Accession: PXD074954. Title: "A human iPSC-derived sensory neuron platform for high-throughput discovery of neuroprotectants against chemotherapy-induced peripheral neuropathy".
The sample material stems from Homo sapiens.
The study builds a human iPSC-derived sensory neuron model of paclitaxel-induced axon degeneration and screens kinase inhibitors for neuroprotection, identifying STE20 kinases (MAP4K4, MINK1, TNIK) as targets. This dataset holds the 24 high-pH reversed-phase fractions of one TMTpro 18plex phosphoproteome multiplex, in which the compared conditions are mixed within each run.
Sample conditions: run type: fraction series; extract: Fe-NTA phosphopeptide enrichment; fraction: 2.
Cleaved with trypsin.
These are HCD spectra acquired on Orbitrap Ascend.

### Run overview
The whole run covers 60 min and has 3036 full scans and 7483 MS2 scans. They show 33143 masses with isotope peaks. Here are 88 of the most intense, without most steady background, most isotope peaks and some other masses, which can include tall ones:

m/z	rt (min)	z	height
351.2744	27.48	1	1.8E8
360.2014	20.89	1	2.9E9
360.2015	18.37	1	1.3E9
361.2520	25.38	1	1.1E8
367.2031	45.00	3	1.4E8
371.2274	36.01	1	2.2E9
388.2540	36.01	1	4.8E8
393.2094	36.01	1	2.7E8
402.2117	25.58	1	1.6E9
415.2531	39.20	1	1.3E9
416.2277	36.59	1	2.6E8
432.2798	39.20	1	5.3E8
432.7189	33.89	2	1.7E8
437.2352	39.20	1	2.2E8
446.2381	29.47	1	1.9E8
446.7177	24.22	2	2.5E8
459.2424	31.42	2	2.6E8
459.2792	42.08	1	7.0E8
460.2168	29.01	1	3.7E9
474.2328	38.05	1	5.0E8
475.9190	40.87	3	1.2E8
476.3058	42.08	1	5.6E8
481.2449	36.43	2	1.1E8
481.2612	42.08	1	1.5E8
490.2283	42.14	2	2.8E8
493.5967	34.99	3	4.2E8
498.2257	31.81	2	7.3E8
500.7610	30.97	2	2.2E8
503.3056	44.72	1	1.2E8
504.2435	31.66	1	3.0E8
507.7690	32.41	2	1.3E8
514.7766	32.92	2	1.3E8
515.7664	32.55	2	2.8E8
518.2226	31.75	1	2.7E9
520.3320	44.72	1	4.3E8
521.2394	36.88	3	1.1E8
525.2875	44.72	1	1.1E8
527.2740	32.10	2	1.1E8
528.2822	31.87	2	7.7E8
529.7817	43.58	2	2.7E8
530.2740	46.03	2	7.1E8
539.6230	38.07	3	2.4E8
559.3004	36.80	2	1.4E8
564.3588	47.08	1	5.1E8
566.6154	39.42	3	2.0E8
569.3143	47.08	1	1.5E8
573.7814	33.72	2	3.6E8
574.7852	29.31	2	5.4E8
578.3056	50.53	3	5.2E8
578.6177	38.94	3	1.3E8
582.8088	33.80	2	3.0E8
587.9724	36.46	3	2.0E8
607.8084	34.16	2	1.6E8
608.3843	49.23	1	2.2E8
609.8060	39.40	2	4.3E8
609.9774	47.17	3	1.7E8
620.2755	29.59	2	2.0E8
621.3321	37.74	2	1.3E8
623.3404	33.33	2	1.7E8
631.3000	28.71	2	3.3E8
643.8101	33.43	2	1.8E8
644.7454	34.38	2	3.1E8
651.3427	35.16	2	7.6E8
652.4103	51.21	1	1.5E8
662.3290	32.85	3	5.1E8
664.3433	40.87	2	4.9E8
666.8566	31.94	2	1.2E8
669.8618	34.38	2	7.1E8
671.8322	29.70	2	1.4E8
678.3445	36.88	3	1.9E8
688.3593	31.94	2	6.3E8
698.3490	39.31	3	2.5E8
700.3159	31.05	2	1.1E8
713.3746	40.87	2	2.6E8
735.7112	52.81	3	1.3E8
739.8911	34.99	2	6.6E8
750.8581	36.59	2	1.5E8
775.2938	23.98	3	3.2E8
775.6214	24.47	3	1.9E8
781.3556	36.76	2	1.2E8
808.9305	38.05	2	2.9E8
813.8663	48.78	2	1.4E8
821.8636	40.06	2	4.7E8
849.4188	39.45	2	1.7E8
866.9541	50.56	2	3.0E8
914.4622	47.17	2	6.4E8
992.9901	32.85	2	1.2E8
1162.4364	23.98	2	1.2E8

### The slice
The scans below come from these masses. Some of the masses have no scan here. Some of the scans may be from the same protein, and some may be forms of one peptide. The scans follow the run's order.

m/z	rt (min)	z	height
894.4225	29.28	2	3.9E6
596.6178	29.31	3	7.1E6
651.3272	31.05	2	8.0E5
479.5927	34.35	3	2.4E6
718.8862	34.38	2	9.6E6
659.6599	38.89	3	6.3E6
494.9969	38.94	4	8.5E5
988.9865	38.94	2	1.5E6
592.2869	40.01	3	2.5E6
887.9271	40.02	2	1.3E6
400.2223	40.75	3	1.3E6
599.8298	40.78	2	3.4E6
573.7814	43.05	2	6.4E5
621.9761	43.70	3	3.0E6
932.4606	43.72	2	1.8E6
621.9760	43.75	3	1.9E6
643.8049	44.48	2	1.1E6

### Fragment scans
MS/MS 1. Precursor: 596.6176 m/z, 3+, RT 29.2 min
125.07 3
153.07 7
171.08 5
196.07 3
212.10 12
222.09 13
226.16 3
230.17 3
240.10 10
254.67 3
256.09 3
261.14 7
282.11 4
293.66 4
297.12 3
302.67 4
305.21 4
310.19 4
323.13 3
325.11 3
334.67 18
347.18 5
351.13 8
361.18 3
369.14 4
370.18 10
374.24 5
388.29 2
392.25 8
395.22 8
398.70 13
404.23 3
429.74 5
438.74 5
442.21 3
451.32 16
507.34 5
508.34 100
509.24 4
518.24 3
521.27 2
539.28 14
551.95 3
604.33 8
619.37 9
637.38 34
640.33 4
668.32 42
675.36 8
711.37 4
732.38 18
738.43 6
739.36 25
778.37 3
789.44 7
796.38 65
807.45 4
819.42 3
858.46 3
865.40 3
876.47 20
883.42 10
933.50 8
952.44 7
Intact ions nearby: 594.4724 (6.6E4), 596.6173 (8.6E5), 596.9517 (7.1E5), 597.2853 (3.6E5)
Best candidate: [+304.2071]-SM[+15.9949]EAGSS[+79.9663]TEGK[+304.2071]
Assignment confidence: confident
Fragment ions: 451.32 (y1), 226.16 (y1^2+), 508.34 (y2), 254.67 (y2^2+), 637.38 (y3), 738.43 (y4), 392.25 (b1), 539.28 (b2), 668.32 (b3), 739.36 (b4), 796.38 (b5), 883.42 (b6), 619.37 (y3-H2O), 310.19 (y3-H2O^2+), 807.45 (y5-H3PO4), 404.23 (y5-H3PO4^2+), 521.27 (b2-H2O), 604.33 (b3-CH4SO), 675.36 (b4-CH4SO), 732.38 (b5-CH4SO), 778.37 (b5-H2O), 819.42 (b6-CH4SO), 865.40 (b6-H2O), 952.44 (b7-H3PO4), 640.33 (a3), 711.37 (a4), 305.21 (cleaved tag)

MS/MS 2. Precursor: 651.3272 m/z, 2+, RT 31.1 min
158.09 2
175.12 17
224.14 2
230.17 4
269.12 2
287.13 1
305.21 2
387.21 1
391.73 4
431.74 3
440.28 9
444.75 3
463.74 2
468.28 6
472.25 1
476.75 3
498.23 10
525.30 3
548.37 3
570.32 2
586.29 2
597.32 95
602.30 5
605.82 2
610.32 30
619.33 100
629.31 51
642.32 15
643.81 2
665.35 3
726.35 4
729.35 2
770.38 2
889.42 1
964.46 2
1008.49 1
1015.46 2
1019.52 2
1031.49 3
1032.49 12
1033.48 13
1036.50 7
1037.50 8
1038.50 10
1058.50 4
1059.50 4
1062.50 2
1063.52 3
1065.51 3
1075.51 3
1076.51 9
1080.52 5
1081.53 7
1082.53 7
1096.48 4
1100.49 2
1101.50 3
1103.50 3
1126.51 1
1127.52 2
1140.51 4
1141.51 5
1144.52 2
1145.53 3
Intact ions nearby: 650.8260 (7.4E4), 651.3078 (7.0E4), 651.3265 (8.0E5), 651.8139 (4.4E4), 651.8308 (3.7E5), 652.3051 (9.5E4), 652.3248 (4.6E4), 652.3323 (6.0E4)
Best candidate: [+304.2071]-YGM[+15.9949]GTS[-18.0106]VER
Assignment confidence: unlikely
Fragment ions: 175.12 (y1), 472.25 (y4), 468.28 (b1), 525.30 (b2), 729.35 (b4), 1127.52 (b8), 158.09 (y1-NH3), 287.13 (y2-NH3), 770.38 (y8-CH4SO), 665.35 (b4-CH4SO), 440.28 (a1), 619.33 (prec-CH4SO^2+), 642.32 (prec-H2O^2+), 305.21 (cleaved tag)

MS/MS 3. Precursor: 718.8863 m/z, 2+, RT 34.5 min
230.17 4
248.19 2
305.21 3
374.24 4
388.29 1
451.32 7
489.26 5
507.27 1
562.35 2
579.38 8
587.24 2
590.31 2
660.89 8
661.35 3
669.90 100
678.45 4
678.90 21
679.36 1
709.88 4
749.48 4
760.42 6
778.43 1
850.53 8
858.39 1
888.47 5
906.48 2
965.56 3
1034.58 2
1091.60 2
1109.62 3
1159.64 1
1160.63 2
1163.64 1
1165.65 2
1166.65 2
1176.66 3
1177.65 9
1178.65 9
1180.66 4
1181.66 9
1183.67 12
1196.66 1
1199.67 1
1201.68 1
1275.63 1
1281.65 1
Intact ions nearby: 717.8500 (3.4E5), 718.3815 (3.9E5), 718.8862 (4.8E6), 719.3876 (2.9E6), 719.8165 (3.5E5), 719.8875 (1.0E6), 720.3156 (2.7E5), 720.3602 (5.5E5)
Best candidate: [+304.2071]-S[+79.9663]DTAVQK[+304.2071]
Assignment confidence: confident
Fragment ions: 451.32 (y1), 579.38 (y2), 678.45 (y3), 749.48 (y4), 850.53 (y5), 965.56 (y6), 587.24 (b2), 858.39 (b5), 562.35 (y2-NH3), 489.26 (b2-H3PO4), 590.31 (b3-H3PO4), 661.35 (b4-H3PO4), 760.42 (b5-H3PO4), 888.47 (b6-H3PO4), 669.90 (prec-H3PO4^2+), 709.88 (prec-H2O^2+), 305.21 (cleaved tag)

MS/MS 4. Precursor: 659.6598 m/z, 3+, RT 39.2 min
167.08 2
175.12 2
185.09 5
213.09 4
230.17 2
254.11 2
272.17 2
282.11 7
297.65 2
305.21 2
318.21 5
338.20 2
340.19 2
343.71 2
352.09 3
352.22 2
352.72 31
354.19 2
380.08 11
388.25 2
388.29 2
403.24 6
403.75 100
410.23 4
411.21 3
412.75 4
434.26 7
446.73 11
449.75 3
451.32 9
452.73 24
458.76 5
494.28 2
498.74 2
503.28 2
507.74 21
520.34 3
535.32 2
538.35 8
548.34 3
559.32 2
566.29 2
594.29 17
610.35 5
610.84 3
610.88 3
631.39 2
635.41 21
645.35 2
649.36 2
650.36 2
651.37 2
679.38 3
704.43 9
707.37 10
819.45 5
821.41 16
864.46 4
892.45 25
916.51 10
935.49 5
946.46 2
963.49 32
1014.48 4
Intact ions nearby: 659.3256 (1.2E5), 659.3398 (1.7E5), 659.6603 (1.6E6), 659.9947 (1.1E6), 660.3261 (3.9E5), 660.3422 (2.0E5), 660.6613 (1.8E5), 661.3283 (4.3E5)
Best candidate: [+304.2071]-EC[+57.0215]INAAPDS[+79.9663]PSK[+304.2071]
Assignment confidence: confident
Fragment ions: 451.32 (y1), 538.35 (y2), 635.41 (y3), 318.21 (y3^2+), 1014.48 (y6), 507.74 (y6^2+), 434.26 (b1), 594.29 (b2), 707.37 (b3), 821.41 (b4), 892.45 (b5), 963.49 (b6), 520.34 (y2-H2O), 704.43 (y4-H3PO4), 352.72 (y4-H3PO4^2+), 819.45 (y5-H3PO4), 410.23 (y5-H3PO4^2+), 916.51 (y6-H3PO4), 458.76 (y6-H3PO4^2+), 498.74 (y6-H2O^2+), 494.28 (y7-H3PO4^2+), 946.46 (b6-NH3), 566.29 (a2), 679.38 (a3), 864.46 (a5), 935.49 (a6), 167.08 (internal PS-H2O), 185.09 (internal PS), 213.09 (internal PD), 352.09 (internal S[+79.9663]PS), 380.08 (internal PDS[+79.9663]), 305.21 (cleaved tag)

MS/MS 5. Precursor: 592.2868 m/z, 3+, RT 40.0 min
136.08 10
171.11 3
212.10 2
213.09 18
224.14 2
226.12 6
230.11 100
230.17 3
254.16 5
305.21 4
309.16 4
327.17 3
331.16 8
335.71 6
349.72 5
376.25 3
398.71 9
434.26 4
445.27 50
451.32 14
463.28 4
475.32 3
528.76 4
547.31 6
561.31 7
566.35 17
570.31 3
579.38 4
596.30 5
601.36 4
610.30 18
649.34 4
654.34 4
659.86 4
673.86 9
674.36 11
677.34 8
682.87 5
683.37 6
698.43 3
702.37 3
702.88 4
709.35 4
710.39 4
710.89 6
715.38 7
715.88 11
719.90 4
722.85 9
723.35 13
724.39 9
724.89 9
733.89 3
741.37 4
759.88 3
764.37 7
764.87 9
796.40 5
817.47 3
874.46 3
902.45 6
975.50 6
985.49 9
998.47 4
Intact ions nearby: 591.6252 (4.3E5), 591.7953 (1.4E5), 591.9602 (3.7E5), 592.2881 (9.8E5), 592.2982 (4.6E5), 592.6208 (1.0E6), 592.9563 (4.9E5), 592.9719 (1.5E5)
Best candidate: [+304.2071]-AS[+79.9663]PRPYYPQTPN
Assignment confidence: confident
Fragment ions: 230.11 (y2), 331.16 (y3), 376.25 (b1), 796.40 (b4), 398.71 (b4^2+), 528.76 (b6^2+), 610.30 (b7^2+), 722.85 (b9^2+), 212.10 (y2-H2O), 213.09 (y2-NH3), 445.27 (b2-H3PO4), 698.43 (b4-H3PO4), 349.72 (b4-H3PO4^2+), 561.31 (b7-H3PO4^2+), 673.86 (b9-H3PO4^2+), 724.39 (b10-H3PO4^2+), 764.37 (b10-H2O^2+), 226.12 (internal PQ), 254.16 (internal PR), 309.16 (internal PQT-H2O), 327.17 (internal PQT), 677.34 (internal PRPYY), 136.08 (imm(Y)), 305.21 (cleaved tag), 674.36 (b9-H3PO4^2+ isotope), 723.35 (b9^2+ isotope), 724.89 (b10-H3PO4^2+ isotope), 764.87 (b10-H2O^2+ isotope)

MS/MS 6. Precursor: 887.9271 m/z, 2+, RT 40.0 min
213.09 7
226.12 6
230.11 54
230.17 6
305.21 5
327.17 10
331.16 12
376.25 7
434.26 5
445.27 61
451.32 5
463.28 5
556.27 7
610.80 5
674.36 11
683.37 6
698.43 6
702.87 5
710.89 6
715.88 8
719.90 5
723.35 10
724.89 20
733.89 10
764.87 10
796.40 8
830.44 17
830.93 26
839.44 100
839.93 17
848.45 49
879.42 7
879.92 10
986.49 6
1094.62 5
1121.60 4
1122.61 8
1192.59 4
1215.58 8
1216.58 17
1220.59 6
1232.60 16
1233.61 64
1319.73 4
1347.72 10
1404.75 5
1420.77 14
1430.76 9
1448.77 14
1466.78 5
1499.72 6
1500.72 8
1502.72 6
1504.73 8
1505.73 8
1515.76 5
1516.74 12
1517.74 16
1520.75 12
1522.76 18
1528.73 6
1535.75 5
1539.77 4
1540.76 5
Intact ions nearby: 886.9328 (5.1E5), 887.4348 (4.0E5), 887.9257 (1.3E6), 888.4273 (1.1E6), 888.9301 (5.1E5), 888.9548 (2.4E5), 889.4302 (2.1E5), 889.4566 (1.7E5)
The same neutral mass as scan 5, at another charge and at about the same time. Shared peaks include scan 5's b1, b4, y2 and y3.
Best candidate: [+304.2071]-AS[+79.9663]PRPYYPQTPN
Assignment confidence: confident
Fragment ions: 230.11 (y2), 331.16 (y3), 556.27 (y5), 1232.60 (y10), 376.25 (b1), 796.40 (b4), 213.09 (y2-NH3), 1215.58 (y10-NH3), 445.27 (b2-H3PO4), 698.43 (b4-H3PO4), 1121.60 (b7-H3PO4), 879.42 (prec-NH3^2+), 327.17 (internal PQT), 305.21 (cleaved tag), 879.92 (prec-NH3^2+ isotope)

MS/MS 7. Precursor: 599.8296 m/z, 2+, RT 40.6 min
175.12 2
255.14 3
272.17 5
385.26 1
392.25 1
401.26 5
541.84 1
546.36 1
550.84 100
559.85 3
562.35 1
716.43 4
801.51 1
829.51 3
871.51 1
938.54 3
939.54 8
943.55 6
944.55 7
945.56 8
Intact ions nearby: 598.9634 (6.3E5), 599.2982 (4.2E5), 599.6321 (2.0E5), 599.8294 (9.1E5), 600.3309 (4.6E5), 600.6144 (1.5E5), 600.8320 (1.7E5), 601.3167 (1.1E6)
Best candidate: [+304.2071]-SVAAT[+79.9663]IPR
Assignment confidence: confident
Fragment ions: 175.12 (y1), 272.17 (y2), 385.26 (y3), 392.25 (b1), 562.35 (b3), 255.14 (y2-NH3), 716.43 (b5-H3PO4), 829.51 (b6-H3PO4), 550.84 (prec-H3PO4^2+)

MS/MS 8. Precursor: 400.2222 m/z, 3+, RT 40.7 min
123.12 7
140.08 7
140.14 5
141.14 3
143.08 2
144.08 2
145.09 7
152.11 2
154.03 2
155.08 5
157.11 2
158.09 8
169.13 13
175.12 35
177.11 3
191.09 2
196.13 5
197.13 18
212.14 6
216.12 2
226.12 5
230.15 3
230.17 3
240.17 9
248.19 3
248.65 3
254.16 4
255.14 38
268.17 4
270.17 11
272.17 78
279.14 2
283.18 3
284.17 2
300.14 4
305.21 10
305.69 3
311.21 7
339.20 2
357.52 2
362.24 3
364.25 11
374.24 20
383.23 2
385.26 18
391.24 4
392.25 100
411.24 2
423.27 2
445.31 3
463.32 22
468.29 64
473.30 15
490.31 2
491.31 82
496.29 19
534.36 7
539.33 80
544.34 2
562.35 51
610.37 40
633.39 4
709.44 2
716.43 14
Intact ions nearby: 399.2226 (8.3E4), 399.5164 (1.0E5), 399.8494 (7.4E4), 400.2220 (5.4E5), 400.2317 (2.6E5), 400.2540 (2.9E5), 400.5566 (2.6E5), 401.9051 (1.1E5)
The same neutral mass as scan 7, in a different charge state and at about the same time. The peaks in common include that scan's b1, b3, y1, y2 and y3.
Best candidate: [+304.2071]-SVAAT[+79.9663]IPR
Assignment confidence: confident
Fragment ions: 175.12 (y1), 272.17 (y2), 385.26 (y3), 392.25 (b1), 491.31 (b2), 562.35 (b3), 633.39 (b4), 157.11 (y1-H2O), 158.09 (y1-NH3), 254.16 (y2-H2O), 255.14 (y2-NH3), 468.29 (y4-H3PO4), 539.33 (y5-H3PO4), 270.17 (y5-H3PO4^2+), 610.37 (y6-H3PO4), 305.69 (y6-H3PO4^2+), 709.44 (y7-H3PO4), 473.30 (b2-H2O), 544.34 (b3-H2O), 716.43 (b5-H3PO4), 364.25 (a1), 463.32 (a2), 534.36 (a3), 143.08 (internal AA), 305.21 (cleaved tag)

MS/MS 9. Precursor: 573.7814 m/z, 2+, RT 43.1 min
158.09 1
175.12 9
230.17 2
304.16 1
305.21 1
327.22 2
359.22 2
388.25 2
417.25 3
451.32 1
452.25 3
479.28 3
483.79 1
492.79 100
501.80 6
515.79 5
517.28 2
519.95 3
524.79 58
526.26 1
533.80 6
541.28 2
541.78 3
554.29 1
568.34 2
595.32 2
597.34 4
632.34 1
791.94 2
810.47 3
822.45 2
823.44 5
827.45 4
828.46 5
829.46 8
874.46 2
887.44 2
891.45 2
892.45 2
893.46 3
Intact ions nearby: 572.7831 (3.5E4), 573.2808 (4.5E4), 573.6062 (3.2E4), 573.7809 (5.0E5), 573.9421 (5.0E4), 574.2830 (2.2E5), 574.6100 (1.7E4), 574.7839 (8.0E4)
Best candidate: no reliable match

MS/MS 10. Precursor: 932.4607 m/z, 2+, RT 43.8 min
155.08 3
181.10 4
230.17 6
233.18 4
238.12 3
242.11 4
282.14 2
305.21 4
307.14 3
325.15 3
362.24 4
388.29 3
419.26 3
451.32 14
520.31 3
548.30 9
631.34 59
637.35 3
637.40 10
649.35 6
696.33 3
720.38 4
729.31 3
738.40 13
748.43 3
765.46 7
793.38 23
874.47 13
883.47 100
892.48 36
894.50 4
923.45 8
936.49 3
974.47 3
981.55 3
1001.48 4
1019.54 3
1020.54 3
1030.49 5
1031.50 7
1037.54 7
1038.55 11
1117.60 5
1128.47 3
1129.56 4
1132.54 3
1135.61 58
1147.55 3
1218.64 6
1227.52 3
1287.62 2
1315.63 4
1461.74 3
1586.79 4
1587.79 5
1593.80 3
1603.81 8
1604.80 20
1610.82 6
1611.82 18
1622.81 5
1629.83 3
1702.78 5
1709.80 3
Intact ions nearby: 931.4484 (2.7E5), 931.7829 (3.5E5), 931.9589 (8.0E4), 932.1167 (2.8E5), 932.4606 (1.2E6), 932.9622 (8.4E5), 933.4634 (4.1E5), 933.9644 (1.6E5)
Best candidate: [+304.2071]-GGET[+79.9663]PGSEQWK[+304.2071]
Assignment confidence: confident
Fragment ions: 451.32 (y1), 637.40 (y2), 765.46 (y3), 894.50 (y4), 1038.55 (y6), 1135.61 (y7), 362.24 (b1), 419.26 (b2), 548.30 (b3), 729.31 (b4), 1227.52 (b9), 748.43 (y3-NH3), 1020.54 (y6-H2O), 1117.60 (y7-H2O), 1218.64 (y8-H3PO4), 631.34 (b4-H3PO4), 1001.48 (b8-H3PO4), 1315.63 (b10-H3PO4), 520.31 (a3), 883.47 (prec-H3PO4^2+), 923.45 (prec-H2O^2+), 155.08 (internal PG), 242.11 (internal PGS), 305.21 (cleaved tag)

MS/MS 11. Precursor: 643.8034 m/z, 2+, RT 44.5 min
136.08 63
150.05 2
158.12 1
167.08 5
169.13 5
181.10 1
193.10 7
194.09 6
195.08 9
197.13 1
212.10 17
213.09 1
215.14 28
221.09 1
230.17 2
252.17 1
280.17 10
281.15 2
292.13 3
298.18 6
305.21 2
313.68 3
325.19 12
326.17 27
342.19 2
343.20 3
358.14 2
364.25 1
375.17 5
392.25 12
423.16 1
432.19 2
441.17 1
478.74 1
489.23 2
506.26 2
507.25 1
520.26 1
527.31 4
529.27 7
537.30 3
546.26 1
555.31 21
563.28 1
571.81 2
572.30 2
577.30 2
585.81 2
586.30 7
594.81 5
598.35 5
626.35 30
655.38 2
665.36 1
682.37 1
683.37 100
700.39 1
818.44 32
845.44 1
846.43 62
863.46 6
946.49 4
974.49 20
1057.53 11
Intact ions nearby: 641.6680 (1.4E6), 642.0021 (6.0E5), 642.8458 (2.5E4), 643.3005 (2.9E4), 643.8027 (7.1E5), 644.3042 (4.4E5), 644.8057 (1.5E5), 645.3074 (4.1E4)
Best candidate: [+304.2071]-SYAGYQT[+79.9663]L
Assignment confidence: confident
Fragment ions: 441.17 (y3), 392.25 (b1), 555.31 (b2), 626.35 (b3), 683.37 (b4), 846.43 (b5), 974.49 (b6), 215.14 (y2-H3PO4), 343.20 (y3-H3PO4), 423.16 (y3-H2O), 506.26 (y4-H3PO4), 563.28 (y5-H3PO4), 537.30 (b2-H2O), 665.36 (b4-H2O), 1057.53 (b7-H3PO4), 364.25 (a1), 527.31 (a2), 598.35 (a3), 655.38 (a4), 818.44 (a5), 946.49 (a6), 594.81 (prec-H3PO4^2+), 193.10 (internal GY-CO), 221.09 (internal GY), 292.13 (internal YQ), 136.08 (imm(Y)), 305.21 (cleaved tag)

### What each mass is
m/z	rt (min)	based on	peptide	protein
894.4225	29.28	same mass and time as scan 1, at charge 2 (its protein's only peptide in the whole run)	[+304.2071]-SM[+15.9949]EAGSS[+79.9663]TEGK[+304.2071]	SLC23A2 (rests on one peptide)
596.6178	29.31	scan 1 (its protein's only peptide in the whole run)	[+304.2071]-SM[+15.9949]EAGSS[+79.9663]TEGK[+304.2071]	SLC23A2 (rests on one peptide)
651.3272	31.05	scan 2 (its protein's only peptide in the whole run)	[+304.2071]-YGM[+15.9949]GTS[-18.0106]VER (only a guess)	PDHA1, if the peptide is right (rests on one peptide)
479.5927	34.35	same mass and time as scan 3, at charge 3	[+304.2071]-S[+79.9663]DTAVQK[+304.2071]	GAB2
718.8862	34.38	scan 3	[+304.2071]-S[+79.9663]DTAVQK[+304.2071]	GAB2
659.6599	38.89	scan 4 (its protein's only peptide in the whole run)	[+304.2071]-EC[+57.0215]INAAPDS[+79.9663]PSK[+304.2071]	BRAP (rests on one peptide)
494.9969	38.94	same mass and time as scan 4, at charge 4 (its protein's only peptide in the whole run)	[+304.2071]-EC[+57.0215]INAAPDS[+79.9663]PSK[+304.2071]	BRAP (rests on one peptide)
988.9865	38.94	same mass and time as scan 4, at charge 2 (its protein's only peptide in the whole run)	[+304.2071]-EC[+57.0215]INAAPDS[+79.9663]PSK[+304.2071]	BRAP (rests on one peptide)
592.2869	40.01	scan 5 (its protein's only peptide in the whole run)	[+304.2071]-AS[+79.9663]PRPYYPQTPN	NCOA6 (rests on one peptide)
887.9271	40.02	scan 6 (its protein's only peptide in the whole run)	[+304.2071]-AS[+79.9663]PRPYYPQTPN	NCOA6 (rests on one peptide)
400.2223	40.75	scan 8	[+304.2071]-SVAAT[+79.9663]IPR	GAB2
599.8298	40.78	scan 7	[+304.2071]-SVAAT[+79.9663]IPR	GAB2
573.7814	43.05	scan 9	unassigned	-
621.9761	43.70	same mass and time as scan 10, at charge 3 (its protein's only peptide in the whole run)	[+304.2071]-GGET[+79.9663]PGSEQWK[+304.2071]	SPAG9 (rests on one peptide)
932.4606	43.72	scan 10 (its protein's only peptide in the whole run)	[+304.2071]-GGET[+79.9663]PGSEQWK[+304.2071]	SPAG9 (rests on one peptide)
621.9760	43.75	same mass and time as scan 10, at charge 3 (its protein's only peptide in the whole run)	[+304.2071]-GGET[+79.9663]PGSEQWK[+304.2071]	SPAG9 (rests on one peptide)
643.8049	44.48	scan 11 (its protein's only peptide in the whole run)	[+304.2071]-SYAGYQT[+79.9663]L	LAMP2 (rests on one peptide)

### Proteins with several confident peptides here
- Scans 3, 7 and 8: 2 peptides of GRB2-associated-binding protein 2 (GAB2, Q9UQC2). These scans cover residues 223-229 and 381-388 of its 676 residues.